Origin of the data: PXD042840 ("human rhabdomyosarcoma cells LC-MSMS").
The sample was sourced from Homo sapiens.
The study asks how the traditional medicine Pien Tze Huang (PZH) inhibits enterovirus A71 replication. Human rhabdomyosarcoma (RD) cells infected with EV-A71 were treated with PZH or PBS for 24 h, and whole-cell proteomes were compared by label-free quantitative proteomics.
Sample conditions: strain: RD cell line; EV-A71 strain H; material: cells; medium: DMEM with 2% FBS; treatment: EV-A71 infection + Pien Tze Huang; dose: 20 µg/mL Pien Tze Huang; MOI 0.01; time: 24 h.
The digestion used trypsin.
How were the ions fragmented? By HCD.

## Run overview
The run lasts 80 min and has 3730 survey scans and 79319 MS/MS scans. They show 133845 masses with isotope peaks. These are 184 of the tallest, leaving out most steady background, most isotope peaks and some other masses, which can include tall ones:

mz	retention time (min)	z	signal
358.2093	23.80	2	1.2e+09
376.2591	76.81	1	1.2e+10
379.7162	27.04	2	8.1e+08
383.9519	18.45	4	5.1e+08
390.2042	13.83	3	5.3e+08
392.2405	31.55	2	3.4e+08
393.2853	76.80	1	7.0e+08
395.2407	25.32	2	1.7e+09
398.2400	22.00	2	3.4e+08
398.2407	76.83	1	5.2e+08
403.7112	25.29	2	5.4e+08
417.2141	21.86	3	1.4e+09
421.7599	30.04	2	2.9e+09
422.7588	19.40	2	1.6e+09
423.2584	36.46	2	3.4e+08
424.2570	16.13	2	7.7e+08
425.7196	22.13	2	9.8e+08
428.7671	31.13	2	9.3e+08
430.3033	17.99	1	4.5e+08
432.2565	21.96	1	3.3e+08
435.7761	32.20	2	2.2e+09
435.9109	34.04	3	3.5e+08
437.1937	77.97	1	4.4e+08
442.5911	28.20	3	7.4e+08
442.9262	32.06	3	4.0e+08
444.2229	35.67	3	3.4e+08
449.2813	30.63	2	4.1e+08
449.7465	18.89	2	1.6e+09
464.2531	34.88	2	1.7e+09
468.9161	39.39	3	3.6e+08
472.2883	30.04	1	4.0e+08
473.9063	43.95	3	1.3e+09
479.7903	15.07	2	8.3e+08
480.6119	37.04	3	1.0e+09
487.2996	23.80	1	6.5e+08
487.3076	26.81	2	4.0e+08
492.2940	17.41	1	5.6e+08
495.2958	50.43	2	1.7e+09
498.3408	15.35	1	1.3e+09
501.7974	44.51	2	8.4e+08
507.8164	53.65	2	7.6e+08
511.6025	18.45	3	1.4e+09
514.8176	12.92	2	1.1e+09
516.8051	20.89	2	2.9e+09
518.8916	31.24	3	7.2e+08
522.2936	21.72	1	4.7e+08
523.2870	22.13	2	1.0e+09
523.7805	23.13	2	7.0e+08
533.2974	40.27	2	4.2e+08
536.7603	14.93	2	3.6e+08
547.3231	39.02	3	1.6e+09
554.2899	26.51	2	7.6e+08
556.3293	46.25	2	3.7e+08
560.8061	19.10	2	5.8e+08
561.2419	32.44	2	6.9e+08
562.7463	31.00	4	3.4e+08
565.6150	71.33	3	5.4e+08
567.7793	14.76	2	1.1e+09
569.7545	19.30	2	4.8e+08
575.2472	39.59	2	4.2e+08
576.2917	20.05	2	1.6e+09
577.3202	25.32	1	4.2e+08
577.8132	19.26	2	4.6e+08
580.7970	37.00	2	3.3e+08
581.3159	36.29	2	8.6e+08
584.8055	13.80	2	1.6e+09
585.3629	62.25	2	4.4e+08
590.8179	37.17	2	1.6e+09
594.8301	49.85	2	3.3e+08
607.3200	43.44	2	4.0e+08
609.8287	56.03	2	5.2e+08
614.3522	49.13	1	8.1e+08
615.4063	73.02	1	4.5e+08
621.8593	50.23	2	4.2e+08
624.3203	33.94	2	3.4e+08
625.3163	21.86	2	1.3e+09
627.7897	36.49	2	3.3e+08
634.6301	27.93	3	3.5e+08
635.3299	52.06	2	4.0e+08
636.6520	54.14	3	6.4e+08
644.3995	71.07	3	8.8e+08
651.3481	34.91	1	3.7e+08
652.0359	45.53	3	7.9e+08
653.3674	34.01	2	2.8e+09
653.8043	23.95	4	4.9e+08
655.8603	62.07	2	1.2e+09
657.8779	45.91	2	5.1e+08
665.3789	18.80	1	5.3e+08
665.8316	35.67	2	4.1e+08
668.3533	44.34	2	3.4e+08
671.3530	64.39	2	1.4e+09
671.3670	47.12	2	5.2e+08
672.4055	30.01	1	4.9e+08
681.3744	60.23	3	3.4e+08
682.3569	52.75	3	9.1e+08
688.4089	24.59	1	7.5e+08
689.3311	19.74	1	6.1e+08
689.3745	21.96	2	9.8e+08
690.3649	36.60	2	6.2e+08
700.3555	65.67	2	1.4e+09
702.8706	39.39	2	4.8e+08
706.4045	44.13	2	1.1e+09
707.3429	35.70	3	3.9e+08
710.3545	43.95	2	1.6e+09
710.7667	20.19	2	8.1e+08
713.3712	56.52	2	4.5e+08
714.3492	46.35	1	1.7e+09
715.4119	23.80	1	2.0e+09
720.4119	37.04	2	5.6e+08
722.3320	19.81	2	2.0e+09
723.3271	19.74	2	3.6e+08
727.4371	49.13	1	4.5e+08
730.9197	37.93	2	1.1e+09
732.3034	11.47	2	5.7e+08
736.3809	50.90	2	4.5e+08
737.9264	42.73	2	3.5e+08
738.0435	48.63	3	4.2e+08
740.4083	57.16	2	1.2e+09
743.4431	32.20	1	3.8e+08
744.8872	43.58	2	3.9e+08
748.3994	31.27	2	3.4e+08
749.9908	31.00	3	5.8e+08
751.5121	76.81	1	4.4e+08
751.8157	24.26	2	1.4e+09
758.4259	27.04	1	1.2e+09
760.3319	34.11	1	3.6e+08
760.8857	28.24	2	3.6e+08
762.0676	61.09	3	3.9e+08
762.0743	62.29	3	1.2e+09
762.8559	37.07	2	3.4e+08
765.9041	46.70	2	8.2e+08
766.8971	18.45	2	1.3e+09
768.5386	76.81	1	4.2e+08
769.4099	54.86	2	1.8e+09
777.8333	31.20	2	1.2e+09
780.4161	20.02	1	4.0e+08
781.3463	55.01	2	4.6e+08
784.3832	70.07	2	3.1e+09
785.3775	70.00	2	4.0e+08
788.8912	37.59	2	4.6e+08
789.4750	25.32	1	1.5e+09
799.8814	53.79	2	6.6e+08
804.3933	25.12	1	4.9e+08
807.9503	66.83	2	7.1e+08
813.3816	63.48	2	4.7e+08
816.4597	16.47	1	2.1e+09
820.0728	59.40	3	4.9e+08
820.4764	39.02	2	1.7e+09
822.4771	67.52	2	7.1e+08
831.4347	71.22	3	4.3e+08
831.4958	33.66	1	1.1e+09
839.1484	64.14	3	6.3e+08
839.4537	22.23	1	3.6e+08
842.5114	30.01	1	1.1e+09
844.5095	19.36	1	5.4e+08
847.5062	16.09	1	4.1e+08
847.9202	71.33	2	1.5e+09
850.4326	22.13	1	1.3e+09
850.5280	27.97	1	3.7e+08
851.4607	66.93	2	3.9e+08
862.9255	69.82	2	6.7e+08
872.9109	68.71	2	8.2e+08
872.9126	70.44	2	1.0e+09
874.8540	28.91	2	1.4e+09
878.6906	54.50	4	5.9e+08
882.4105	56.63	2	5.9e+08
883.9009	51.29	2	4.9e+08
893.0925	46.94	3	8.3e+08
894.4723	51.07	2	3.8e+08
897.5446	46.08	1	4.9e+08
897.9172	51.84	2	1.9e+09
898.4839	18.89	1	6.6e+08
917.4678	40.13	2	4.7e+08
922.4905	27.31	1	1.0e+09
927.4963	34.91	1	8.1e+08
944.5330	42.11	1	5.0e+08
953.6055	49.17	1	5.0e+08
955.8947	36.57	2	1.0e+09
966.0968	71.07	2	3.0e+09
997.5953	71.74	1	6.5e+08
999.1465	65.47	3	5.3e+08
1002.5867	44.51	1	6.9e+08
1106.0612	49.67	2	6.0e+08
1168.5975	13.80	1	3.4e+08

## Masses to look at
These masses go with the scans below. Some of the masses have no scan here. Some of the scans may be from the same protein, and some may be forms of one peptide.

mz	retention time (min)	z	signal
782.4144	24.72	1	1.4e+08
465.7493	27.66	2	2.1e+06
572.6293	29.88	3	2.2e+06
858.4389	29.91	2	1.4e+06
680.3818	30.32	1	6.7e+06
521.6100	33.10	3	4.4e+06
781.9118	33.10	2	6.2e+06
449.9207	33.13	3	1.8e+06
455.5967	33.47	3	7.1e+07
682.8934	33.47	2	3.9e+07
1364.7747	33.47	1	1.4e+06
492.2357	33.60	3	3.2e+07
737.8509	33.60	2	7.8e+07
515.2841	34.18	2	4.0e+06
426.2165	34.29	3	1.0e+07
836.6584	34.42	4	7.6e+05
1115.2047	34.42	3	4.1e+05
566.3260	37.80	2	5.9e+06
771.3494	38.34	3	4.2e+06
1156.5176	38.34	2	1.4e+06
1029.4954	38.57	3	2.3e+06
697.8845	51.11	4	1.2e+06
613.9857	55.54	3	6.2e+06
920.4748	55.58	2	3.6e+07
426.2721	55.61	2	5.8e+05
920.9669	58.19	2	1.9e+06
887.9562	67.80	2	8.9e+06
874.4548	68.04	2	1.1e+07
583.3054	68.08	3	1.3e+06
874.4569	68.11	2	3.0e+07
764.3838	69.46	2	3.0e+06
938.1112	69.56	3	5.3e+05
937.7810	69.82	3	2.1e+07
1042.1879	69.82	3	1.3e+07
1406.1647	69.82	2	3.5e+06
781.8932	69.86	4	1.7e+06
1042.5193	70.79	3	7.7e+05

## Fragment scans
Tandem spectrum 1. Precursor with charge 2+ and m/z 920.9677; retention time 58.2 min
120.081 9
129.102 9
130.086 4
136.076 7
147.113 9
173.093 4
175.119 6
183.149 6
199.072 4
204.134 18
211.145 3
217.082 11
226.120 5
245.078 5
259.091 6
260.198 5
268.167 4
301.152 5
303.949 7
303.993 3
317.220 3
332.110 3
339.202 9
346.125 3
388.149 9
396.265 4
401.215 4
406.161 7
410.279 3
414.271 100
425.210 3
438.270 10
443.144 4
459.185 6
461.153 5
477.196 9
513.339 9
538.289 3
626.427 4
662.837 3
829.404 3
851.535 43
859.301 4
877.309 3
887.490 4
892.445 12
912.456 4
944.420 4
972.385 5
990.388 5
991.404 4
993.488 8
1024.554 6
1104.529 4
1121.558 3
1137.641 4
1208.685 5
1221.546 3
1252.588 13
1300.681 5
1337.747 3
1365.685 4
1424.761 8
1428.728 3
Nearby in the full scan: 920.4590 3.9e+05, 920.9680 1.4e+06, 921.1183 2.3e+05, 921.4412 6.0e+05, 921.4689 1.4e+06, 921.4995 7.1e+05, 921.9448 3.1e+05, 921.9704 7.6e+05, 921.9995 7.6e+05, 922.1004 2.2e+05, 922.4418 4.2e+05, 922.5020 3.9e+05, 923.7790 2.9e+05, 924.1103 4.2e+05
Rank 1: ATN(deam)ESEDEIPQLVPIGK
Assignment confidence: 98%
Protein: Ribosomal L1 domain-containing protein 1 (RSL1D1, O76021)
Matched peaks:
129.10 → y(1)-H2O
130.09 → y(1)-NH3
147.11 → y(1)
173.09 → b(2)
183.15 → internal-IP-CO
199.07 → internal-TN(deam)-H2O
204.13 → y(2)
211.15 → internal-IP
217.08 → internal-TN(deam)
226.12 → internal-PQ
245.08 → internal-N(deam)E
268.17 → internal-PIG
317.22 → y(3)
332.11 → internal-N(deam)ES
339.20 → internal-IPQ
346.13 → internal-TN(deam)E
414.27 → y(4)
438.27 → internal-PQLV
461.15 → internal-N(deam)ESE
513.34 → y(5)
626.43 → y(6)
851.54 → y(8)
859.30 → b(8)-H2O
877.31 → b(8)
912.46 → precursor-NH3^2+
972.39 → b(9)-H2O
990.39 → b(9)
1208.69 → y(11)
1337.75 → y(12)
1424.76 → y(13)

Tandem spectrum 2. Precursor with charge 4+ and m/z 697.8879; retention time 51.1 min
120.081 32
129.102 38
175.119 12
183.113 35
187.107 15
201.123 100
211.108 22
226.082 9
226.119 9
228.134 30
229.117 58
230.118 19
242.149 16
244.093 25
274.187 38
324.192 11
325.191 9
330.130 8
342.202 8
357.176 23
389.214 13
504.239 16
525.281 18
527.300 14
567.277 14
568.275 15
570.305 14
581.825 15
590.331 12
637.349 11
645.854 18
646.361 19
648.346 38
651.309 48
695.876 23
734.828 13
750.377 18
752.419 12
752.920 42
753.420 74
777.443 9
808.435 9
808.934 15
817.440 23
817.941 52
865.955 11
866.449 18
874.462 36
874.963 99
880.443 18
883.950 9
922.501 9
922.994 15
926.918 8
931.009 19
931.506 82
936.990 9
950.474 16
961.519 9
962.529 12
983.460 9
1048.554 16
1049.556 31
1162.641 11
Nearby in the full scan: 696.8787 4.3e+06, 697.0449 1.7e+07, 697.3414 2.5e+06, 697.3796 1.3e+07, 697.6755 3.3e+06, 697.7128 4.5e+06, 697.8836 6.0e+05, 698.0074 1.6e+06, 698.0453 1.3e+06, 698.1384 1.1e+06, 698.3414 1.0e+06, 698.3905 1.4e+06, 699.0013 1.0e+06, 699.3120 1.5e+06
Rank 1: DKPLKDVIIADC(triox)GKIEVEKPFAIAK
Assignment confidence: 30%
Alternative assignments: other [70%]
Protein: Peptidyl-prolyl cis-trans isomerase B (PPIB, P23284), if the peptide is right
Matched peaks:
120.08 → imm(F)
129.10 → y(1)-H2O
201.12 → y(2)-NH3
226.12 → b(2)-H2O
324.19 → internal-IEV-H2O
342.20 → internal-IEV
874.96 → y(16)-H2O^2+
883.95 → y(16)^2+
931.51 → y(17)-H2O^2+

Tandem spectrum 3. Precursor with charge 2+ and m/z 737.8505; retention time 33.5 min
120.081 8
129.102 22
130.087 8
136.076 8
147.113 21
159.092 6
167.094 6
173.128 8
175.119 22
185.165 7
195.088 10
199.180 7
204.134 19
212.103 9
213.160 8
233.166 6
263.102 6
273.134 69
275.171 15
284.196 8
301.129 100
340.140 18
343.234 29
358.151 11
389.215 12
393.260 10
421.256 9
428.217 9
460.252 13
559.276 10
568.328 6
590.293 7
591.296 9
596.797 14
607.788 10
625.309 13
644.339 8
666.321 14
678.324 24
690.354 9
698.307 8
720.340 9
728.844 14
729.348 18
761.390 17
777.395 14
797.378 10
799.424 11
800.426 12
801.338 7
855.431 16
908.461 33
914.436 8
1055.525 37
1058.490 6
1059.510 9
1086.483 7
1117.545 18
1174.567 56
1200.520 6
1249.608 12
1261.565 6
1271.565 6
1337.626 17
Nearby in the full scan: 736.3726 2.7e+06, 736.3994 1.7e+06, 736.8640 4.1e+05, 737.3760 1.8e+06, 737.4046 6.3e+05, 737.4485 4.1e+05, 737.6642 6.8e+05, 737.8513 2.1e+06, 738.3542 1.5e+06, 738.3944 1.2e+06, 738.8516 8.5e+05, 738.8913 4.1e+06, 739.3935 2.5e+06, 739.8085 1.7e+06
Rank 1: HYGPGWVSMANAGK
Assignment confidence: 99%
Protein: Peptidyl-prolyl cis-trans isomerase B (PPIB, P23284)
Matched peaks:
129.10 → y(1)-H2O
130.09 → y(1)-NH3
136.08 → imm(Y)
147.11 → y(1)
159.09 → imm(W)
204.13 → y(2)
212.10 → internal-GPG
273.13 → a(2)
275.17 → y(3)
301.13 → b(2)
340.14 → b(3)-H2O
358.15 → b(3)
389.22 → y(4)
460.25 → y(5)
559.28 → y(11)^2+
591.30 → y(6)
678.32 → y(7)
698.31 → b(6)
728.84 → precursor-H2O^2+
729.35 → precursor-H2O^2+ 13C
777.40 → y(8)
797.38 → b(7)
1058.49 → a(10)
1086.48 → b(10)
1117.55 → y(11)
1174.57 → y(12)
1200.52 → b(11)
1271.57 → b(12)
1337.63 → y(13)

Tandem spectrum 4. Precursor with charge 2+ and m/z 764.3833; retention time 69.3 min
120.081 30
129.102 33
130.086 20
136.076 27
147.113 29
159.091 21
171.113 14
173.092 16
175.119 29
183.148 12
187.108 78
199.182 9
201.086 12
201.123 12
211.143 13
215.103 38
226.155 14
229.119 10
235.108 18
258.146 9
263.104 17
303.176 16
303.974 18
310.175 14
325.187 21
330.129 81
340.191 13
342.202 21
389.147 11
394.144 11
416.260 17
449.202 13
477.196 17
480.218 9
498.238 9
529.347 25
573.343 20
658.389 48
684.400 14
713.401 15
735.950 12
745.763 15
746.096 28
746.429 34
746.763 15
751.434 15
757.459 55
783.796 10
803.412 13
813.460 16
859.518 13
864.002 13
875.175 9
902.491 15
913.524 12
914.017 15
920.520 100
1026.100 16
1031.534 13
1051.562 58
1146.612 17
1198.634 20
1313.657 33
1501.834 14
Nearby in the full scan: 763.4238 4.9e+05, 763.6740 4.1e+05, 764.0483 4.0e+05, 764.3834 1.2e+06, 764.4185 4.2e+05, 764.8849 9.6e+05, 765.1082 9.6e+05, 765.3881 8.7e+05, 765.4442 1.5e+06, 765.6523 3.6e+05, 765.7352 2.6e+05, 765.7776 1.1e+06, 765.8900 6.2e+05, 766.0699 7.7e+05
Rank 1: DVDFMYVELIQR
Assignment confidence: 99%
Protein: DNA-dependent protein kinase catalytic subunit (PRKDC, P78527)
Matched peaks:
120.08 → imm(F)
136.08 → imm(Y)
175.12 → y(1)
187.11 → a(2)
201.12 → internal-VE-CO
215.10 → b(2)
229.12 → internal-VE
235.11 → internal-DF-CO
263.10 → internal-DF
303.18 → y(2)
330.13 → b(3)
342.20 → internal-VEL
394.14 → internal-DFM
416.26 → y(3)
449.20 → a(4)
477.20 → b(4)
529.35 → y(4)
658.39 → y(5)
757.46 → y(6)
920.52 → y(7)
1051.56 → y(8)
1198.63 → y(9)
1313.66 → y(10)

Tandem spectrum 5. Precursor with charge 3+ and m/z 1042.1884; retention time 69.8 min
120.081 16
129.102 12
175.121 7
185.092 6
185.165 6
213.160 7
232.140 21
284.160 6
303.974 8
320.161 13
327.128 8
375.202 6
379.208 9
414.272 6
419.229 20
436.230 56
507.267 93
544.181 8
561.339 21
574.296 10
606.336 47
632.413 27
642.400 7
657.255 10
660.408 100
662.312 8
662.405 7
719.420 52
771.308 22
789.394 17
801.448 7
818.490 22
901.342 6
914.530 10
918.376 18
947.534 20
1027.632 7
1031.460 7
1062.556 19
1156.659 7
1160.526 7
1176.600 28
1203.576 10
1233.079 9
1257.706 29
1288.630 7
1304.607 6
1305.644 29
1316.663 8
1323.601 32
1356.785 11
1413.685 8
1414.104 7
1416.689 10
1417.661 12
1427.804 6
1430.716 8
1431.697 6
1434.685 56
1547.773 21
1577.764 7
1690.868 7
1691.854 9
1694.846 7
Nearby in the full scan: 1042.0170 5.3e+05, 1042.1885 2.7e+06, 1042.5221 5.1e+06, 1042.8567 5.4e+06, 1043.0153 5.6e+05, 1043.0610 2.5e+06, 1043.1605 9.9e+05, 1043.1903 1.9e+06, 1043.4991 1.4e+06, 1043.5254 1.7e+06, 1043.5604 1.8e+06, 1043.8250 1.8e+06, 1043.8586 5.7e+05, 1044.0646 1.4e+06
Rank 1: KITAFVPNDGC(cam)LNFIEENDEVLVAGFGR
Assignment confidence: 99%
Protein: Small ribosomal subunit protein uS12 (RPS23, P62266)
Matched peaks:
120.08 → imm(F)
175.12 → y(1)
232.14 → y(2)
320.16 → internal-TAF
327.13 → internal-PND
375.20 → internal-LNF
379.21 → y(3)
414.27 → b(4)
419.23 → internal-TAFV
436.23 → y(4)
507.27 → y(5)
544.18 → internal-PNDGC(cam)
561.34 → b(5)
606.34 → y(6)
632.41 → a(6)
642.40 → b(6)-H2O
660.41 → b(6)
719.42 → y(7)
789.39 → b(14)^2+
818.49 → y(8)
947.53 → y(9)
1062.56 → y(10)
1176.60 → y(11)
1203.58 → b(11)
1233.08 → y(22)^2+
1288.63 → y(12)-NH3
1305.64 → y(12)
1316.66 → b(12)
1413.69 → b(13)-NH3
1416.69 → y(13)-H2O
1417.66 → y(13)-NH3
1430.72 → b(13)
1434.69 → y(13)
1547.77 → y(14)
1577.76 → b(14)
1690.87 → b(15)
1694.85 → y(15)
Likely also present: IVENSDAVTEILNNAELLK, charge 2, m/z 1043.06; its peaks: b(2) 213.16, y(7) 801.45, y(8) 914.53, y(10) 1156.66, y(11) 1257.71, y(13) 1427.80

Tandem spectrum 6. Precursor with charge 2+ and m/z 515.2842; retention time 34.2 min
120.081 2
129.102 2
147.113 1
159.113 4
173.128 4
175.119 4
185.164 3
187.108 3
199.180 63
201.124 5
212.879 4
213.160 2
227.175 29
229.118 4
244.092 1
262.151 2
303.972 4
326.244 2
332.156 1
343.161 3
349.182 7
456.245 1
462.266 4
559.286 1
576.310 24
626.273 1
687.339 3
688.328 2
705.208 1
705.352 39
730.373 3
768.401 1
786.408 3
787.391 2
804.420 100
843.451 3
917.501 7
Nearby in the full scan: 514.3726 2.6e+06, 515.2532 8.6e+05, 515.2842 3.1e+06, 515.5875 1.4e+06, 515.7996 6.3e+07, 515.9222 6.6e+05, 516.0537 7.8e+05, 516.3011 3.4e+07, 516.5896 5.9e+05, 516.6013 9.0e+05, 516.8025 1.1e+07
Rank 1: none found
A peptide near this m/z would explain some peaks: LIVENLSSR, charge 2, m/z 515.80; its peaks: y(1) 175.12, b(2) 227.18, y(2) 262.15, b(3) 326.24, y(3) 349.18, y(4) 462.27, y(5) 576.31, y(6) 705.35, y(7) 804.42, y(8) 917.50

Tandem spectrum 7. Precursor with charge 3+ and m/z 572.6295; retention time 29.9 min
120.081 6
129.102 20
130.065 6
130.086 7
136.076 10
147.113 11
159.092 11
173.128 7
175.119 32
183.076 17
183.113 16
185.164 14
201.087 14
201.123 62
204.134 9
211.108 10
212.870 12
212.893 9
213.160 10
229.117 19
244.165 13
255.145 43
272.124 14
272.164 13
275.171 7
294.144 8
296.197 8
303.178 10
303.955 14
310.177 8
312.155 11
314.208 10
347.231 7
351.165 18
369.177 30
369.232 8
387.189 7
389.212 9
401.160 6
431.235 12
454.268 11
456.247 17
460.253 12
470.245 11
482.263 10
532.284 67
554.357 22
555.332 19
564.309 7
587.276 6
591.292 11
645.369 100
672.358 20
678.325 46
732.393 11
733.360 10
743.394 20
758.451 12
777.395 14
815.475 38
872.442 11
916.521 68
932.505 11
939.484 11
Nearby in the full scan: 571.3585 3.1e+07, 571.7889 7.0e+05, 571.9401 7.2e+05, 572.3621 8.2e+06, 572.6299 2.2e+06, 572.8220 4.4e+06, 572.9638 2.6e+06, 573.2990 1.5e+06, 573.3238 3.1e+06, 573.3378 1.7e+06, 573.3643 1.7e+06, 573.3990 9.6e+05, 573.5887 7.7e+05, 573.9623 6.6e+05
Relative to scan 3, the neutral mass is about 241.18 Da heavier. Shared peaks include that scan's y(1), y(2), y(3), y(4), y(5), y(6), y(7) and y(8). Moved by the same mass: that scan's b(6) to 939.48 (b(8) here).
Rank 1: LKHYGPGWVSMANAGK
Assignment confidence: 90%
Protein: Peptidyl-prolyl cis-trans isomerase B (PPIB, P23284)
Matched peaks:
129.10 → y(1)-H2O
130.09 → y(1)-NH3
136.08 → imm(Y)
147.11 → y(1)
159.09 → imm(W)
204.13 → y(2)
275.17 → y(3)
389.21 → y(4)
460.25 → y(5)
470.25 → b(8)^2+
591.29 → y(6)
678.33 → y(7)
777.40 → y(8)
939.48 → b(8)

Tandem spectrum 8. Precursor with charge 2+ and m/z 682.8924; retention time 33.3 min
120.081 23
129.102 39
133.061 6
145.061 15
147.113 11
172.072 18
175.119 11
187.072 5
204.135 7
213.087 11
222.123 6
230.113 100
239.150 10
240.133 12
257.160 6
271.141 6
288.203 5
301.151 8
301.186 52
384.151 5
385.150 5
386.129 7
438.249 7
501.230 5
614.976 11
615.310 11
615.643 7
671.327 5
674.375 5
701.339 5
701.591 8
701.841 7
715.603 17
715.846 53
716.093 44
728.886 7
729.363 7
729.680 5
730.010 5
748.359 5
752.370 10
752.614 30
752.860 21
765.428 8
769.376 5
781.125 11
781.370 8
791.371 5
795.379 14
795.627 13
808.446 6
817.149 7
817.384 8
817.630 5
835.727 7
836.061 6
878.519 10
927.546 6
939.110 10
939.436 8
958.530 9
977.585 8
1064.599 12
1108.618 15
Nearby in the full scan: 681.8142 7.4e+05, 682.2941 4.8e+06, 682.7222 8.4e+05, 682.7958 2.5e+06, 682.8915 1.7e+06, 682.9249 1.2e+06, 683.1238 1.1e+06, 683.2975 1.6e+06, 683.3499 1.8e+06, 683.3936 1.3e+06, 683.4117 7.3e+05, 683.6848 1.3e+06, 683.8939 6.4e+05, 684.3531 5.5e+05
Rank 1: KQMVIDVLHPGK
Assignment confidence: 99%
Protein: Small ribosomal subunit protein eS24 (RPS24, P62847)
Matched peaks:
129.10 → y(1)-H2O
147.11 → y(1)
204.14 → y(2)
239.15 → b(2)-H2O
240.13 → b(2)-NH3
257.16 → b(2)
301.19 → y(3)
438.25 → y(4)
674.38 → precursor-NH3^2+
765.43 → y(7)
878.52 → y(8)
927.55 → b(8)
977.59 → y(9)
1064.60 → b(9)
1108.62 → y(10)

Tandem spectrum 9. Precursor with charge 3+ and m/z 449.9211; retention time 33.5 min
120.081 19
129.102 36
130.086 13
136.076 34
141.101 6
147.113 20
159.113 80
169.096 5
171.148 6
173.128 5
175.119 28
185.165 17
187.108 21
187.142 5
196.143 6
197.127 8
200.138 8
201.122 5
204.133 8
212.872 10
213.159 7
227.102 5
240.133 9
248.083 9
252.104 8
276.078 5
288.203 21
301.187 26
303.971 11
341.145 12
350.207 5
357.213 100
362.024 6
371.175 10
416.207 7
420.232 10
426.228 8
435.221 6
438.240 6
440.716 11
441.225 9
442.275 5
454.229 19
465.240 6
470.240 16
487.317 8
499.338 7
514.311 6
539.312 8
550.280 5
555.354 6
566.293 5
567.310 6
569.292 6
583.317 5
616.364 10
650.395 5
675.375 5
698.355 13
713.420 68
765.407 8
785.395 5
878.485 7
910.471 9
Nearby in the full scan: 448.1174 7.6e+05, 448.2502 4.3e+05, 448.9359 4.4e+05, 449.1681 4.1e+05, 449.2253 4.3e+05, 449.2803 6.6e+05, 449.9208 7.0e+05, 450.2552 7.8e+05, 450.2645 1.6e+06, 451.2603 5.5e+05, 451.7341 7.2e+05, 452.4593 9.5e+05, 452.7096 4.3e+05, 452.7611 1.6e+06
Relative to scan 8, this peptide measures about 17.03 Da lighter. The peaks in common include that scan's y(1), y(2), y(3) and y(4). Shifted by that mass: scan 8's b(2) to 240.13.
Rank 1: KQ(-nh3)MVIDVLHPGK
Assignment confidence: 65%
Alternative assignments: other [35%]
Protein: Small ribosomal subunit protein eS24 (RPS24, P62847), if the peptide is right
Matched peaks:
129.10 → y(1)-H2O
130.09 → y(1)-NH3
147.11 → y(1)
187.11 → y(2)-NH3
204.13 → y(2)
240.13 → b(2)
301.19 → y(3)
371.18 → b(3)
420.23 → y(4)-H2O
438.24 → y(4)
470.24 → b(4)
566.29 → b(5)-NH3
583.32 → b(5)
650.40 → y(6)
698.36 → b(6)

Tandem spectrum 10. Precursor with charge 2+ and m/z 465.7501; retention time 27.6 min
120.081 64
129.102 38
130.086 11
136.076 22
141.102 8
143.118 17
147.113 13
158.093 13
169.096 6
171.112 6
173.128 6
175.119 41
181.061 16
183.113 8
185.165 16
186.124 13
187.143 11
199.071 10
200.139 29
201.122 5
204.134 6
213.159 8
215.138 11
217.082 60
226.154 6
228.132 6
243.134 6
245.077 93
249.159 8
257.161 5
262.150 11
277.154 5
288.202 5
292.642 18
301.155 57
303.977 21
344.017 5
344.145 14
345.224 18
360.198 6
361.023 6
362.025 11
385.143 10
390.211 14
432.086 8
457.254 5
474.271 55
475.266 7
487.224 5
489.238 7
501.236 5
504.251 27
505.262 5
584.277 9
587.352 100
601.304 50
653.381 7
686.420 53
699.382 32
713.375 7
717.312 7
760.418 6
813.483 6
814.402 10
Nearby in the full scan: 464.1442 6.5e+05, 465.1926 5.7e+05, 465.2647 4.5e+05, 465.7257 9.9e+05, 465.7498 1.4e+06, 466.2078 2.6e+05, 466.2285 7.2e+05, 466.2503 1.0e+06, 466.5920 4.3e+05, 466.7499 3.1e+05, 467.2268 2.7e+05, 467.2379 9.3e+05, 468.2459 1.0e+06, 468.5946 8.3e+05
Rank 1: DEVIEAVR
Assignment confidence: 99%
Protein: Collagen alpha-1(XIV) chain (COL14A1, Q05707)
Matched peaks:
158.09 → y(1)-NH3
175.12 → y(1)
217.08 → a(2)
245.08 → b(2)
257.16 → y(2)-NH3
344.15 → b(3)
345.22 → y(3)
474.27 → y(4)
587.35 → y(5)
686.42 → y(6)

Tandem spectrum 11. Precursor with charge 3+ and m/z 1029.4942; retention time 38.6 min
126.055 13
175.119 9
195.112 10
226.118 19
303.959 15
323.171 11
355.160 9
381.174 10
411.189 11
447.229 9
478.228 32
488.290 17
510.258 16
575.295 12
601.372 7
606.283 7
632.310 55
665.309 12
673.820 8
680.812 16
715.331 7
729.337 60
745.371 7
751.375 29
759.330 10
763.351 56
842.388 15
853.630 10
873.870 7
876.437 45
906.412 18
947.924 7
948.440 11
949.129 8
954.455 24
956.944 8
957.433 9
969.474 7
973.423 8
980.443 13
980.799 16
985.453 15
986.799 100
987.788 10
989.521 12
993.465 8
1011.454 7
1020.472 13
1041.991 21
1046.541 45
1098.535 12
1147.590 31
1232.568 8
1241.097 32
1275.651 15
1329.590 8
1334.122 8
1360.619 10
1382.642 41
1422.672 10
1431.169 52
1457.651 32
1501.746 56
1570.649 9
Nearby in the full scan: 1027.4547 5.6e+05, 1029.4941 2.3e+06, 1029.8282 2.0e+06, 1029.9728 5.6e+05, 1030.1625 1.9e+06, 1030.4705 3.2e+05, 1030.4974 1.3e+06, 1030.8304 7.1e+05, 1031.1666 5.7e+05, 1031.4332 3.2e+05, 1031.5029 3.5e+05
Rank 1: GAPPPGEPGLSHSGSEQPEQTGLLMGGASGGAR
Assignment confidence: 99%
Protein: Basal cell adhesion molecule (BCAM, P50895)
Matched peaks:
175.12 → y(1)
195.11 → internal-PP
226.12 → b(3)
323.17 → b(4)
355.16 → internal-EQP
381.17 → internal-PPGE
447.23 → y(5)
478.23 → internal-PPPGE
575.30 → y(7)
606.28 → b(7)
632.31 → y(8)
729.34 → b(16)^2+
751.38 → y(16)^2+
763.35 → y(9)
876.44 → y(10)
906.41 → b(19)^2+
954.46 → y(30)^3+
986.80 → y(31)^3+
989.52 → y(11)
1046.54 → y(12)
1147.59 → y(13)
1232.57 → y(26)-NH3^2+
1241.10 → y(26)^2+
1275.65 → y(14)
1334.12 → y(28)^2+
1382.64 → y(29)^2+
1422.67 → y(30)-NH3^2+
1431.17 → y(30)^2+
1457.65 → b(16)
1501.75 → y(16)

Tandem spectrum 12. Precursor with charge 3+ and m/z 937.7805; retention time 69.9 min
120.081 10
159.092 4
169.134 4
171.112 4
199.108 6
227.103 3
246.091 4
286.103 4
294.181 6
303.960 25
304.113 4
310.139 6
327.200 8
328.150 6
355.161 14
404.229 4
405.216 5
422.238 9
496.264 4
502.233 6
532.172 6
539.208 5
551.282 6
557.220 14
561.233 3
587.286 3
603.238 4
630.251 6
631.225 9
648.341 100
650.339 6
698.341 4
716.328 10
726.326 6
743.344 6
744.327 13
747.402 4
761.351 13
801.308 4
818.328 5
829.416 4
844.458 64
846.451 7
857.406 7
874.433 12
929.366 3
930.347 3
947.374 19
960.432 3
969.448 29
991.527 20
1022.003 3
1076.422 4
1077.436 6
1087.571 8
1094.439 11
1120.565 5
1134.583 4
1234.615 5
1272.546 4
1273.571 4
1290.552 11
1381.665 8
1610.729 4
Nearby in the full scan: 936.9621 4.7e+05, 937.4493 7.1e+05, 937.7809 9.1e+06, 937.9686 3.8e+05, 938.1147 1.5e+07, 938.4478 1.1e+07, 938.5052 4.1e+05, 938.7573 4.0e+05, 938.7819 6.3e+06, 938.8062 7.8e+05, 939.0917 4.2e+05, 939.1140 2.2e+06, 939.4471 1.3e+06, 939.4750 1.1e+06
Rank 1: SSEMNVLIPTEGGDFNEFPVPEQFK
Assignment confidence: 99%
Protein: Adenylyl cyclase-associated protein 1 (CAP1, Q01518)
Matched peaks:
120.08 → imm(F)
171.11 → internal-PT-CO
199.11 → internal-PT
227.10 → internal-PE
246.09 → internal-MN
286.10 → b(3)-H2O
294.18 → y(2)
304.11 → b(3)
310.14 → internal-PTE-H2O
327.20 → internal-NVL
328.15 → internal-PTE
355.16 → internal-PEQ
404.23 → y(3)-H2O
405.22 → y(3)-NH3
422.24 → y(3)
496.26 → y(8)^2+
502.23 → internal-PEQF
532.17 → b(5)-NH3
551.28 → y(4)
557.22 → internal-PTEGGD
630.25 → b(6)-H2O
648.34 → y(5)
743.34 → b(7)-H2O
744.33 → b(7)-NH3
747.40 → y(6)
761.35 → b(7)
844.46 → y(7)
857.41 → b(8)-NH3
874.43 → b(8)
960.43 → y(17)-H2O^2+
969.45 → y(17)^2+
991.53 → y(8)
1120.57 → y(9)
1234.62 → y(10)
1381.67 → y(11)
1610.73 → y(14)

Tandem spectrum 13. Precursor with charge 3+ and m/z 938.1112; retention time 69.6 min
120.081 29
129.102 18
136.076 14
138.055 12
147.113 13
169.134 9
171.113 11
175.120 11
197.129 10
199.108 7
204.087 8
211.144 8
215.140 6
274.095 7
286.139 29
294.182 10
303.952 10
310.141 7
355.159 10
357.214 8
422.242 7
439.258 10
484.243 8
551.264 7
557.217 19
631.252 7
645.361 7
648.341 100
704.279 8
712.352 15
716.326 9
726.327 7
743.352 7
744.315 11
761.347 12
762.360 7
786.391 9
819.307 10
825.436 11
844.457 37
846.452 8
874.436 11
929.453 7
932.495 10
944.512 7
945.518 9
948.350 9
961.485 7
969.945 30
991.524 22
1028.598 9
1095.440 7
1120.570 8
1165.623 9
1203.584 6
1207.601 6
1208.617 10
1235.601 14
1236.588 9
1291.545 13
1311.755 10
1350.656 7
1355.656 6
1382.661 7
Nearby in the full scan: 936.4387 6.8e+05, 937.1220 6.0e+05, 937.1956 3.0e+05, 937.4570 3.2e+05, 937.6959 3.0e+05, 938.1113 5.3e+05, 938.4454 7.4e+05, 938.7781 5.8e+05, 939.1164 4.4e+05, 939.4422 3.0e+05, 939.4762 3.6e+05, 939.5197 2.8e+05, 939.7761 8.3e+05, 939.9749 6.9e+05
Compared with scan 12, the neutral mass is about 0.99 Da heavier. Recurring here: that scan's b(7), b(8), y(2), y(3), y(5), y(7), y(8) and y(9). Moved by the same mass, divided by the ion's charge: scan 12's y(10) to 1235.60, y(11) to 1382.66, y(17)^2+ to 969.95.
Rank 1: SSEMNVLIPTEGGDFN(deam)EFPVPEQFK
Assignment confidence: 90%
Protein: Adenylyl cyclase-associated protein 1 (CAP1, Q01518)
Matched peaks:
120.08 → imm(F)
129.10 → y(1)-H2O
147.11 → y(1)
169.13 → internal-PV-CO
171.11 → internal-PT-CO
197.13 → internal-PV
199.11 → internal-PT
211.14 → internal-IP
294.18 → y(2)
355.16 → internal-PEQ
422.24 → y(3)
557.22 → internal-PTEGGD
648.34 → y(5)
743.35 → b(7)-H2O
744.32 → b(7)-NH3
761.35 → b(7)
844.46 → y(7)
874.44 → b(8)
969.95 → y(17)^2+
991.52 → y(8)
1120.57 → y(9)
1235.60 → y(10)
1382.66 → y(11)

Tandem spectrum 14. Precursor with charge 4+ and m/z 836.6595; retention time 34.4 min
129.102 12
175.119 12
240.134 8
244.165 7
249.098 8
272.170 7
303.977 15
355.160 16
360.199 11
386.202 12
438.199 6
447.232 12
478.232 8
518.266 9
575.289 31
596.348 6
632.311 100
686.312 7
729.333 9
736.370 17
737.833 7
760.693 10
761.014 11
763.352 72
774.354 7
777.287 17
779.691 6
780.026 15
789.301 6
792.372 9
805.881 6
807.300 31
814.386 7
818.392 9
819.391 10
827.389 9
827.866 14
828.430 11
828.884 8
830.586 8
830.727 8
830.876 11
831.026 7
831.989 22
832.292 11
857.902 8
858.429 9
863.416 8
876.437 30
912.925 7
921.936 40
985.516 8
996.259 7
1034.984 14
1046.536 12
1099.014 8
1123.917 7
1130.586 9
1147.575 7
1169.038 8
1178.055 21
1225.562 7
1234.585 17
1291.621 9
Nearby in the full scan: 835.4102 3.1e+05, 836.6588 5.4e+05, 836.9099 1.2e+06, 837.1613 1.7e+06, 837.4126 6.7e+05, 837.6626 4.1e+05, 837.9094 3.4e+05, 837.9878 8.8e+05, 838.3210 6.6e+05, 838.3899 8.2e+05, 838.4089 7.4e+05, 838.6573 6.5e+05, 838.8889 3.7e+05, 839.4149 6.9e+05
Against scan 11, the neutral mass is about 257.15 Da heavier. The peaks in common include that scan's y(1), y(5), y(7), y(8), y(9), y(10), y(12) and y(13). Moved by the same mass, divided by the ion's charge: scan 11's b(7) to 863.42 (b(9) here), b(16)^2+ to 857.90 (b(18)^2+ here), b(19)^2+ to 1034.98 (b(21)^2+ here).
Rank 1: EKGAPPPGEPGLSHSGSEQPEQTGLLMGGASGGAR
Assignment confidence: 98%
Protein: Basal cell adhesion molecule (BCAM, P50895)
Matched peaks:
175.12 → y(1)
240.13 → b(2)-H2O
355.16 → internal-EQP
360.20 → y(4)
386.20 → b(4)
438.20 → internal-PGEPG
447.23 → y(5)
478.23 → internal-PPPGE
518.27 → y(6)
575.29 → y(7)
632.31 → y(8)
763.35 → y(9)
857.90 → b(18)^2+
858.43 → y(10)-H2O
863.42 → b(9)
876.44 → y(10)
912.93 → b(19)-H2O^2+
921.94 → b(19)^2+
1034.98 → b(21)^2+
1046.54 → y(12)
1099.01 → b(22)^2+
1130.59 → b(12)
1147.58 → y(13)
1169.04 → b(24)-H2O^2+
1178.06 → b(24)^2+
1234.59 → b(25)^2+

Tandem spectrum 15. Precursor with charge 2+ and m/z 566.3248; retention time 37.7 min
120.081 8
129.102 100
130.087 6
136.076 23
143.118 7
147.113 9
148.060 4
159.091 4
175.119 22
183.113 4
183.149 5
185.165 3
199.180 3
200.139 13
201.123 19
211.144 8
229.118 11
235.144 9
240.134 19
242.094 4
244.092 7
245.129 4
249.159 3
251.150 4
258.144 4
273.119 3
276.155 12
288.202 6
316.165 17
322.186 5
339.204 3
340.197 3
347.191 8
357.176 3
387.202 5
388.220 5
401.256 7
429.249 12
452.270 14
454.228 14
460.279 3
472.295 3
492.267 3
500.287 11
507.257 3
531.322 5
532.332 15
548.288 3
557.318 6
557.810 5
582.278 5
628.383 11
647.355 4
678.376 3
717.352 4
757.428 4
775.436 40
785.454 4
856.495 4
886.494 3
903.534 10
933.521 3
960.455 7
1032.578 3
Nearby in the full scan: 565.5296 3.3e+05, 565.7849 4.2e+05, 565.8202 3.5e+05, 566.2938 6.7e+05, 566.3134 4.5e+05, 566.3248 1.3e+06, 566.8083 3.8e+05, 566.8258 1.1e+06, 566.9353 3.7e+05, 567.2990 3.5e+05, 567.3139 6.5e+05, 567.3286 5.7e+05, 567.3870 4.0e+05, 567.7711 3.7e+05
Rank 1: VEKPFAIAKE
Assignment confidence: 99%
Protein: Peptidyl-prolyl cis-trans isomerase B (PPIB, P23284)
Matched peaks:
120.08 → imm(F)
148.06 → y(1)
201.12 → a(2)
229.12 → b(2)
258.14 → y(2)-H2O
276.16 → y(2)
316.17 → internal-PFA
339.20 → b(3)-H2O
347.19 → y(3)
388.22 → y(7)^2+
429.25 → internal-PFAI
452.27 → y(8)^2+
460.28 → y(4)
500.29 → internal-PFAIA
531.32 → y(5)
557.32 → precursor-H2O^2+
557.81 → precursor-NH3^2+
628.38 → internal-PFAIAK
678.38 → y(6)
757.43 → y(7)-H2O
775.44 → y(7)
785.45 → b(7)
856.50 → b(8)
886.49 → y(8)-NH3
903.53 → y(8)
1032.58 → y(9)

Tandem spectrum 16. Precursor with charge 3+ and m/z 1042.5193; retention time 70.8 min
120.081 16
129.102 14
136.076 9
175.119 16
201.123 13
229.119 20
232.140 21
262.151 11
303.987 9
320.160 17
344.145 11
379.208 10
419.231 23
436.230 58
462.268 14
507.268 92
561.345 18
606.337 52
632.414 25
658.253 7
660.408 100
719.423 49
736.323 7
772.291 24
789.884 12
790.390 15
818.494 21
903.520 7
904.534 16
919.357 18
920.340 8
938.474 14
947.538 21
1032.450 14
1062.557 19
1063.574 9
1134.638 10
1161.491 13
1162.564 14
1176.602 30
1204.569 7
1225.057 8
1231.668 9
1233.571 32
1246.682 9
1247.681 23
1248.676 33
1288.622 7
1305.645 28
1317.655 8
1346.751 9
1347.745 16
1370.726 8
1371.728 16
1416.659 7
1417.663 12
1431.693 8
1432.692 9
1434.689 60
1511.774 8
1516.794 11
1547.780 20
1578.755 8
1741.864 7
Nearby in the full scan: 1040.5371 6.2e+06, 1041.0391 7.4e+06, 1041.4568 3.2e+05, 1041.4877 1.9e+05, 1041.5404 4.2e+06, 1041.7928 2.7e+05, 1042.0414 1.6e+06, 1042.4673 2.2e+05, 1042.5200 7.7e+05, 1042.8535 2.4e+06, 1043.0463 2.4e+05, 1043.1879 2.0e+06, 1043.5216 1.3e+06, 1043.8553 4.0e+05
Relative to scan 5, this peptide measures about 0.99 Da heavier. Recurring here: that scan's y(7), y(8), y(9), y(10), y(11), y(12), y(13) and y(14). Moved by the same mass, divided by the ion's charge: scan 5's b(11) to 1204.57, b(12) to 1317.66, b(13) to 1431.69, b(14) to 1578.76, b(14)^2+ to 789.88.
Rank 1: KITAFVPN(deam)DGC(cam)LNFIEENDEVLVAGFGR
Assignment confidence: 95%
Protein: Small ribosomal subunit protein uS12 (RPS23, P62266)
Matched peaks:
120.08 → imm(F)
175.12 → y(1)
201.12 → internal-EV-CO
229.12 → internal-EV
232.14 → y(2)
320.16 → internal-TAF
344.15 → internal-DEV
379.21 → y(3)
419.23 → internal-TAFV
436.23 → y(4)
507.27 → y(5)
561.35 → b(5)
606.34 → y(6)
632.41 → a(6)
658.25 → internal-PN(deam)DGC(cam)L
660.41 → b(6)
719.42 → y(7)
789.88 → b(14)^2+
790.39 → b(14)^2+ 13C
818.49 → y(8)
947.54 → y(9)
1062.56 → y(10)
1176.60 → y(11)
1204.57 → b(11)
1225.06 → y(22)-NH3^2+
1233.57 → y(22)^2+
1288.62 → y(12)-NH3
1305.65 → y(12)
1317.66 → b(12)
1416.66 → y(13)-H2O
1417.66 → y(13)-NH3
1431.69 → b(13)
1432.69 → b(13) 13C
1434.69 → y(13)
1547.78 → y(14)
1578.76 → b(14)

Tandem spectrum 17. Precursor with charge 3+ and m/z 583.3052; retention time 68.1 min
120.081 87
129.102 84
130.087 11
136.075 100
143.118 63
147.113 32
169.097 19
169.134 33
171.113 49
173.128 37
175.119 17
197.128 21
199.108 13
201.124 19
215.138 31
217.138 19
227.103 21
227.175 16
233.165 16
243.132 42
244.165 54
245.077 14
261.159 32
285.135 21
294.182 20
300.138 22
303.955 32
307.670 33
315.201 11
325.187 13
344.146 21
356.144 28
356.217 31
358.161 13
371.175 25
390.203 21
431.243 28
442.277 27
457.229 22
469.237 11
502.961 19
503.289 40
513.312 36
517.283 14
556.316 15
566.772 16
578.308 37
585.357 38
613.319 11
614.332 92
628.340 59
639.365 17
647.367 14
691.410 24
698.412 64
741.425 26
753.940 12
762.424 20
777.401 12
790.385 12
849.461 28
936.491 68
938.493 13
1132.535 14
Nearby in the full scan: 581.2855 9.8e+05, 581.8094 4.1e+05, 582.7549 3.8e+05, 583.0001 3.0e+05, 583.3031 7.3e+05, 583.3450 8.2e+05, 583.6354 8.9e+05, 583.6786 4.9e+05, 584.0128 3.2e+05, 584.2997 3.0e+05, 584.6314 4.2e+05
Rank 1: LELFLPEEYPMAAPK
Assignment confidence: 99%
Protein: Ubiquitin-conjugating enzyme E2 N (UBE2N, P61088)
Matched peaks:
120.08 → imm(F)
129.10 → y(1)-H2O
130.09 → y(1)-NH3
136.08 → imm(Y)
147.11 → y(1)
215.14 → a(2)
243.13 → b(2)
244.17 → y(2)
300.14 → internal-PMA
307.67 → y(6)^2+
315.20 → y(3)
356.14 → internal-PEE
356.22 → b(3)
371.18 → internal-PMAA
390.20 → internal-ELF
503.29 → b(4)
517.28 → y(5)
566.77 → y(10)^2+
614.33 → y(6)
777.40 → y(7)
1132.54 → y(10)
Likely also present: LKVDELISSAIFHFK, charge 3, m/z 583.00; its peaks: y(2) 294.18, y(3) 431.24, y(4) 578.31, b(6) 698.41, y(6) 762.42, y(7) 849.46, y(8) 936.49

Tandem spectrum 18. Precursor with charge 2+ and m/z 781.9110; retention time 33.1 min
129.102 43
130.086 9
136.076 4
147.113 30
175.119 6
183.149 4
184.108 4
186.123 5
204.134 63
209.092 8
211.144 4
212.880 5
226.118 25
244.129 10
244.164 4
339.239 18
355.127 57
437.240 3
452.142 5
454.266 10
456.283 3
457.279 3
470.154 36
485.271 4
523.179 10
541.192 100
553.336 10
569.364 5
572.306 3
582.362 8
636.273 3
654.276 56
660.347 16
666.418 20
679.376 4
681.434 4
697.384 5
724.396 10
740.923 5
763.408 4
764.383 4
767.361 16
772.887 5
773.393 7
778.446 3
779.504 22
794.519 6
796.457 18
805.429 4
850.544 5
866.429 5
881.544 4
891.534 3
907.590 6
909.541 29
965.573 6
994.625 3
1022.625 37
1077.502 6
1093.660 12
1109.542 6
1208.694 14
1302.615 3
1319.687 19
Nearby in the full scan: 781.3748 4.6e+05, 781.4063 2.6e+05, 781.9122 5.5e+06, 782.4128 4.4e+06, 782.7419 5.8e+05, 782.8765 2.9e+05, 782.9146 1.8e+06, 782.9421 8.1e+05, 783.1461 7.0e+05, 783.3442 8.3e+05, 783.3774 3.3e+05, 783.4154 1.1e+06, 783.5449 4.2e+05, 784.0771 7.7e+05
Rank 1: DKPLKDVIIADC(triox)GK
Assignment confidence: 90%
Protein: Peptidyl-prolyl cis-trans isomerase B (PPIB, P23284)
Matched peaks:
129.10 → y(1)-H2O
130.09 → y(1)-NH3
147.11 → y(1)
183.15 → internal-PL-CO
186.12 → y(2)-H2O
204.13 → y(2)
211.14 → internal-PL
226.12 → b(2)-H2O
244.13 → b(2)
339.24 → internal-KPL
355.13 → y(3)
437.24 → b(4)-NH3
452.14 → y(4)-H2O
454.27 → b(4)
456.28 → internal-LKDV
470.15 → y(4)
523.18 → y(5)-H2O
541.19 → y(5)
553.34 → internal-PLKDV
582.36 → b(5)
654.28 → y(6)
660.35 → y(12)^2+
666.42 → internal-PLKDVI
679.38 → b(6)-H2O
697.38 → b(6)
724.40 → y(13)^2+
767.36 → y(7)
773.39 → precursor-NH3^2+
778.45 → b(7)-H2O
796.46 → b(7)
866.43 → y(8)
881.54 → a(8)
891.53 → b(8)-H2O
909.54 → b(8)
994.63 → a(9)
1022.63 → b(9)
1093.66 → b(10)
1109.54 → y(10)
1208.69 → b(11)
1319.69 → y(12)

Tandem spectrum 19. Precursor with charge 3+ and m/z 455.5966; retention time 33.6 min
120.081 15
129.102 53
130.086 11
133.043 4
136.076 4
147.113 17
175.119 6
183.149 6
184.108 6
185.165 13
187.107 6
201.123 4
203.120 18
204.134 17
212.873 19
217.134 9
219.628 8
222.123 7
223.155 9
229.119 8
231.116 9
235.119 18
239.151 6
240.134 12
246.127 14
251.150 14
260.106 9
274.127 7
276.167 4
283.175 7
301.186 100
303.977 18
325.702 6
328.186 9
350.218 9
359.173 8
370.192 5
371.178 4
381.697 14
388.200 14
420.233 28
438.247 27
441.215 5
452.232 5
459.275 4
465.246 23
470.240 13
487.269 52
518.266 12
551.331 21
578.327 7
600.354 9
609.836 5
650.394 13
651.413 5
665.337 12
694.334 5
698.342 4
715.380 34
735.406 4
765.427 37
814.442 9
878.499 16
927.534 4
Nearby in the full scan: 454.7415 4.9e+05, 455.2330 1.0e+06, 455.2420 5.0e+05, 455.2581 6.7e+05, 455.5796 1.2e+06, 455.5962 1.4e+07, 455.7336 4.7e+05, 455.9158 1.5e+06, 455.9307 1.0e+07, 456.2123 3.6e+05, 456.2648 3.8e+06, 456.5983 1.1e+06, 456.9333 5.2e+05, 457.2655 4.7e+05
Same neutral mass as scan 8, at another charge and at about the same time. The peaks in common include scan 8's b(8), y(1), y(2), y(3), y(4), y(7) and y(8).
Rank 1: KQMVIDVLHPGK
Assignment confidence: 99%
Protein: Small ribosomal subunit protein eS24 (RPS24, P62847)
Matched peaks:
120.08 → b(2)-H2O^2+
129.10 → y(1)-H2O
130.09 → y(1)-NH3
147.11 → y(1)
187.11 → y(2)-NH3
201.12 → internal-ID-CO
203.12 → internal-MV-CO
204.13 → y(2)
219.63 → y(4)^2+
223.16 → internal-LH-CO
229.12 → internal-ID
231.12 → internal-MV
235.12 → internal-HP
239.15 → b(2)-H2O
240.13 → b(2)-NH3
251.15 → internal-LH
260.11 → internal-QM
276.17 → y(5)^2+
283.18 → y(3)-H2O
301.19 → y(3)
325.70 → y(6)^2+
328.19 → internal-VID
350.22 → internal-VLH
359.17 → internal-QMV
370.19 → b(3)-H2O
371.18 → b(3)-NH3
388.20 → b(3)
420.23 → y(4)-H2O
438.25 → y(4)
459.28 → a(4)
465.25 → internal-DVLH
470.24 → b(4)-NH3
487.27 → b(4)
551.33 → y(5)
600.35 → b(5)
609.84 → b(11)^2+
650.39 → y(6)
715.38 → b(6)
765.43 → y(7)
814.44 → b(7)
878.50 → y(8)
927.53 → b(8)

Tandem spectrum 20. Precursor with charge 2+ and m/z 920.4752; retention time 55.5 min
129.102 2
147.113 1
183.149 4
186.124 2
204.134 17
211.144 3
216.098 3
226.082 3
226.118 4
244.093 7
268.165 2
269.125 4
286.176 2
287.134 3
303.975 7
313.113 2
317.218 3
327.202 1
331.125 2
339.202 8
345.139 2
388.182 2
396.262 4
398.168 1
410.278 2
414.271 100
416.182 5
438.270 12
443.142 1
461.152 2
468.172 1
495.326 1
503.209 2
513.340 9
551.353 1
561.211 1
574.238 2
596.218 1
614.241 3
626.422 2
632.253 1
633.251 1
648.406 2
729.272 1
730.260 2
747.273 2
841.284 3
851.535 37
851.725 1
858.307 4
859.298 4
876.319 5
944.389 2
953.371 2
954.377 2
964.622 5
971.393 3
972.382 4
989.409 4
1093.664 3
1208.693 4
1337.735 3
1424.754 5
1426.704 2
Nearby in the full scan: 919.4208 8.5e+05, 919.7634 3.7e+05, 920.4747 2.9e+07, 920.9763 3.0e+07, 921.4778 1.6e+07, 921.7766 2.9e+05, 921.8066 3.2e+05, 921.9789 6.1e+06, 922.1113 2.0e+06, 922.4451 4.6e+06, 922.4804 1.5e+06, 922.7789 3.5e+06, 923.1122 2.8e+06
Against scan 1, this peptide measures about 0.99 Da lighter. Recurring here: that scan's y(3), y(4), y(5), y(6), y(8), y(11), y(12) and y(13). Shifted by that mass: scan 1's b(8) to 876.32, b(9) to 989.41.
Rank 1: ATNESEDEIPQLVPIGK
Assignment confidence: 99%
Protein: Ribosomal L1 domain-containing protein 1 (RSL1D1, O76021)
Matched peaks:
129.10 → y(1)-H2O
147.11 → y(1)
183.15 → internal-IP-CO
186.12 → y(2)-H2O
204.13 → y(2)
211.14 → internal-IP
216.10 → internal-TN
226.08 → internal-NE-H2O
226.12 → internal-PQ
244.09 → internal-NE
268.17 → internal-PIG
269.13 → b(3)-H2O
287.13 → b(3)
313.11 → internal-NES-H2O
317.22 → y(3)
331.13 → internal-NES
339.20 → internal-IPQ
345.14 → internal-TNE
388.18 → a(4)
396.26 → y(4)-H2O
398.17 → b(4)-H2O
414.27 → y(4)
416.18 → b(4)
438.27 → internal-PQLV
461.15 → internal-ESED
503.21 → b(5)
513.34 → y(5)
614.24 → b(6)-H2O
626.42 → y(6)
632.25 → b(6)
648.41 → internal-PQLVPI
729.27 → b(7)-H2O
730.26 → b(7)-NH3
747.27 → b(7)
851.54 → y(8)
858.31 → b(8)-H2O
859.30 → b(8)-NH3
876.32 → b(8)
964.62 → y(9)
971.39 → b(9)-H2O
972.38 → b(9)-NH3
989.41 → b(9)
1093.66 → y(10)
1208.69 → y(11)
1337.74 → y(12)
1424.75 → y(13)

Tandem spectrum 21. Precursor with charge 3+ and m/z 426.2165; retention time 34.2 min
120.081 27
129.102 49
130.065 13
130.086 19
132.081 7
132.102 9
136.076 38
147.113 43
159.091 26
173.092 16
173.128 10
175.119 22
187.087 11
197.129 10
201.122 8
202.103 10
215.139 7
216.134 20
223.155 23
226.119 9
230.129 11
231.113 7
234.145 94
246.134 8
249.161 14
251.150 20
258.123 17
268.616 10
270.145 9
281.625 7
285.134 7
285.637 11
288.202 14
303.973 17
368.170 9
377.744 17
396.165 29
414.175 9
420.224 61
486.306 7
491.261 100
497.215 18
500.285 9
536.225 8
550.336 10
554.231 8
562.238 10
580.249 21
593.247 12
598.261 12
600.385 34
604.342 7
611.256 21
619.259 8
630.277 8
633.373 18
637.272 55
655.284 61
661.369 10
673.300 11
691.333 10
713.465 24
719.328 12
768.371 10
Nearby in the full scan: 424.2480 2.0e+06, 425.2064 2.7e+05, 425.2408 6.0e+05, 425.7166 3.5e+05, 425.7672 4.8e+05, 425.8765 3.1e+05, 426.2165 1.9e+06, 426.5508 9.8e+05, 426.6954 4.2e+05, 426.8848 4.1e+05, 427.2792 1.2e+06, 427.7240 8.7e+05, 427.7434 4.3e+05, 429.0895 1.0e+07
Rank 1: EFHTTGLAWSK
Assignment confidence: 99%
Protein: Adenylyl cyclase-associated protein 1 (CAP1, Q01518)
Matched peaks:
120.08 → imm(F)
129.10 → y(1)-H2O
130.09 → y(1)-NH3
147.11 → y(1)
159.09 → imm(W)
202.10 → y(3)-NH3^2+
216.13 → y(2)-H2O
230.13 → internal-AW-CO
234.15 → y(2)
246.13 → y(4)^2+
258.12 → internal-AW
285.13 → internal-FH
396.17 → b(3)-H2O
414.18 → b(3)
420.22 → y(3)
491.26 → y(4)
497.22 → b(4)-H2O
598.26 → b(5)-H2O
604.34 → y(5)
655.28 → b(6)-H2O
661.37 → y(6)
673.30 → b(6)
768.37 → b(7)-H2O

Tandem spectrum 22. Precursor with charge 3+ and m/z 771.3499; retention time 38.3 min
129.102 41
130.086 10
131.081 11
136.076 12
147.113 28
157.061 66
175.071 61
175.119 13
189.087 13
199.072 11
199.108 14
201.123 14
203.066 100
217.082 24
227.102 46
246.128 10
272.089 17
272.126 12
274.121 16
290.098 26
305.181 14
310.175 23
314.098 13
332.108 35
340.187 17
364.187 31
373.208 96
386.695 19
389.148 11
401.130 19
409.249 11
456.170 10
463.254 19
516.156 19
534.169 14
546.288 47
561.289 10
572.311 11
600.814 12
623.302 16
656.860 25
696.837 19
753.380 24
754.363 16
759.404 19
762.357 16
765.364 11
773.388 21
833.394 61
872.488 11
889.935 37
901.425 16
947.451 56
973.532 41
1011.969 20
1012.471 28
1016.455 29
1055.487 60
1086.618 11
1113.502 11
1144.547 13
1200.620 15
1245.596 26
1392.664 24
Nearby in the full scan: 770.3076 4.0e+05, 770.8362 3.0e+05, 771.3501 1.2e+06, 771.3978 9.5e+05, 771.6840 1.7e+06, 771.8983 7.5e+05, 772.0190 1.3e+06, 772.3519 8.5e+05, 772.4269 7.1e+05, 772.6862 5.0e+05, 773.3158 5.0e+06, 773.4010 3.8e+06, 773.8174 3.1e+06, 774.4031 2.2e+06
Rank 1: SDSEDIC(cam)LFTKDEPNSTPEK
Assignment confidence: 99%
Protein: Ribosomal L1 domain-containing protein 1 (RSL1D1, O76021)
Matched peaks:
129.10 → y(1)-H2O
130.09 → y(1)-NH3
147.11 → y(1)
175.07 → a(2)
189.09 → internal-ST
199.07 → internal-SE-H2O
199.11 → internal-TP
203.07 → b(2)
217.08 → internal-SE
227.10 → internal-EP
246.13 → internal-IC(cam)-CO
272.09 → b(3)-H2O
274.12 → internal-IC(cam)
290.10 → b(3)
314.10 → internal-DSE-H2O
332.11 → internal-DSE
373.21 → y(3)
386.70 → y(7)^2+
389.15 → internal-DIC(cam)
401.13 → b(4)-H2O
516.16 → b(5)-H2O
534.17 → b(5)
561.29 → y(5)
623.30 → y(11)^2+
696.84 → y(12)^2+
753.38 → y(13)^2+
833.39 → y(14)^2+
889.94 → y(15)^2+
901.43 → y(8)
947.45 → y(16)^2+
1011.97 → y(17)^2+
1012.47 → y(17)^2+ 13C
1016.46 → y(9)
1055.49 → y(18)^2+
1144.55 → y(10)
1245.60 → y(11)
1392.66 → y(12)
Likely also present: NDPEITINVPQSSK, charge 2, m/z 771.40; its peaks: b(4) 456.17, y(5) 546.29, y(7) 759.40, y(8) 872.49, y(9) 973.53, y(10) 1086.62

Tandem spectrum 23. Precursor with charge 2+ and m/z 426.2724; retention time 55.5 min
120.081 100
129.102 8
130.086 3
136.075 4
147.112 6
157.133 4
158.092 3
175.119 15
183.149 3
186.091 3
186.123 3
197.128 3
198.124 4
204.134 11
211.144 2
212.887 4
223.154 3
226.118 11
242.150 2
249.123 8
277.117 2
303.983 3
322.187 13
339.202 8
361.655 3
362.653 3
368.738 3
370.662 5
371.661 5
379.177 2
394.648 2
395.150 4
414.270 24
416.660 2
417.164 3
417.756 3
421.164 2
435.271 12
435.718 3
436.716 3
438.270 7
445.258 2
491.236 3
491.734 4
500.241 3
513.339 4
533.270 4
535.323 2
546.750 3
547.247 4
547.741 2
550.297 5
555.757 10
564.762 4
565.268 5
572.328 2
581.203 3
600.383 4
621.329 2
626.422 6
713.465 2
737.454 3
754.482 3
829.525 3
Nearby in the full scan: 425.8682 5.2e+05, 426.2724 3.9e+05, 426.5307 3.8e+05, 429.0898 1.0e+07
Relative to scan 20, the neutral mass is about 988.41 Da lighter. Recurring here: scan 20's y(1), y(2), y(4), y(5) and y(6).
Rank 1: PQLVPIGK
Assignment confidence: 99%
Protein: Ribosomal L1 domain-containing protein 1 (RSL1D1, O76021)
Matched peaks:
129.10 → y(1)-H2O
130.09 → y(1)-NH3
147.11 → y(1)
186.12 → y(2)-H2O
198.12 → a(2)
204.13 → y(2)
226.12 → b(2)
339.20 → b(3)
414.27 → y(4)
417.76 → precursor-NH3^2+
438.27 → b(4)
513.34 → y(5)
535.32 → b(5)
626.42 → y(6)
737.45 → y(7)-NH3
754.48 → y(7)

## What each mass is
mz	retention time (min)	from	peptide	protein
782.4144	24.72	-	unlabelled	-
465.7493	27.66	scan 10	DEVIEAVR	COL14A1
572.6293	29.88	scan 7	LKHYGPGWVSMANAGK	PPIB
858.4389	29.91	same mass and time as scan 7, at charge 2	LKHYGPGWVSMANAGK	PPIB
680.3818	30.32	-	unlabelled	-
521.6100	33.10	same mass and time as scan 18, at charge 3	DKPLKDVIIADC(triox)GK	PPIB
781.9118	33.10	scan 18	DKPLKDVIIADC(triox)GK	PPIB
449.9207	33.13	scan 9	KQ(-nh3)MVIDVLHPGK (uncertain)	RPS24, if the peptide is right
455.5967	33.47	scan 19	KQMVIDVLHPGK	RPS24
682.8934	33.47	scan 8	KQMVIDVLHPGK	RPS24
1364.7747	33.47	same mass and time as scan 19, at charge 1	KQMVIDVLHPGK	RPS24
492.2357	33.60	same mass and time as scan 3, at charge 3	HYGPGWVSMANAGK	PPIB
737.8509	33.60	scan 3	HYGPGWVSMANAGK	PPIB
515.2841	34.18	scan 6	unlabelled	-
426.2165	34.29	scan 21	EFHTTGLAWSK	CAP1
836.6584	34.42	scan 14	EKGAPPPGEPGLSHSGSEQPEQTGLLMGGASGGAR	BCAM
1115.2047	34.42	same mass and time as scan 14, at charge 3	EKGAPPPGEPGLSHSGSEQPEQTGLLMGGASGGAR	BCAM
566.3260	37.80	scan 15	VEKPFAIAKE	PPIB
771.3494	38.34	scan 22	SDSEDIC(cam)LFTKDEPNSTPEK	RSL1D1
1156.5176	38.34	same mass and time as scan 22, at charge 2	SDSEDIC(cam)LFTKDEPNSTPEK	RSL1D1
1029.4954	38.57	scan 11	GAPPPGEPGLSHSGSEQPEQTGLLMGGASGGAR	BCAM
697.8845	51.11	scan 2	DKPLKDVIIADC(triox)GKIEVEKPFAIAK (only a guess)	PPIB, if the peptide is right
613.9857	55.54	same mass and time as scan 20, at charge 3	ATNESEDEIPQLVPIGK	RSL1D1
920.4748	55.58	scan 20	ATNESEDEIPQLVPIGK	RSL1D1
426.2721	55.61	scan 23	PQLVPIGK	RSL1D1
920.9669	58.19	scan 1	ATN(deam)ESEDEIPQLVPIGK	RSL1D1
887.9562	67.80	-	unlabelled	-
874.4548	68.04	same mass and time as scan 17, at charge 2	LELFLPEEYPMAAPK	UBE2N
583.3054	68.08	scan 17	LELFLPEEYPMAAPK	UBE2N
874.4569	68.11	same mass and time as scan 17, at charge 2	LELFLPEEYPMAAPK	UBE2N
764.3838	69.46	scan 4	DVDFMYVELIQR	PRKDC
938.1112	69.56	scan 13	SSEMNVLIPTEGGDFN(deam)EFPVPEQFK	CAP1
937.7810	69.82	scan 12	SSEMNVLIPTEGGDFNEFPVPEQFK	CAP1
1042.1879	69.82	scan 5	KITAFVPNDGC(cam)LNFIEENDEVLVAGFGR	RPS23
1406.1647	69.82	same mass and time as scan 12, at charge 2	SSEMNVLIPTEGGDFNEFPVPEQFK	CAP1
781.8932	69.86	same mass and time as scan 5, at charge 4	KITAFVPNDGC(cam)LNFIEENDEVLVAGFGR	RPS23
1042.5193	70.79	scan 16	KITAFVPN(deam)DGC(cam)LNFIEENDEVLVAGFGR	RPS23

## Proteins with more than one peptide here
- Scans 1, 20, 22 and 23: 3 peptides of Ribosomal L1 domain-containing protein 1 (RSL1D1, O76021). These scans cover residues 90-109 and 357-373 of its 490 residues.
- Scans 3, 7, 15 and 18: 4 peptides of Peptidyl-prolyl cis-trans isomerase B (PPIB, P23284). These scans cover residues 130-145, 191-204 and 207-216 of its 216 residues. Scan 2 may belong here too.
- Scans 11 and 14: 2 peptides of Basal cell adhesion molecule (BCAM, P50895). These scans cover residues 584-618 of its 628 residues.
- Scans 12, 13 and 21: 2 peptides of Adenylyl cyclase-associated protein 1 (CAP1, Q01518). These scans cover residues 199-209 and 434-458 of its 475 residues.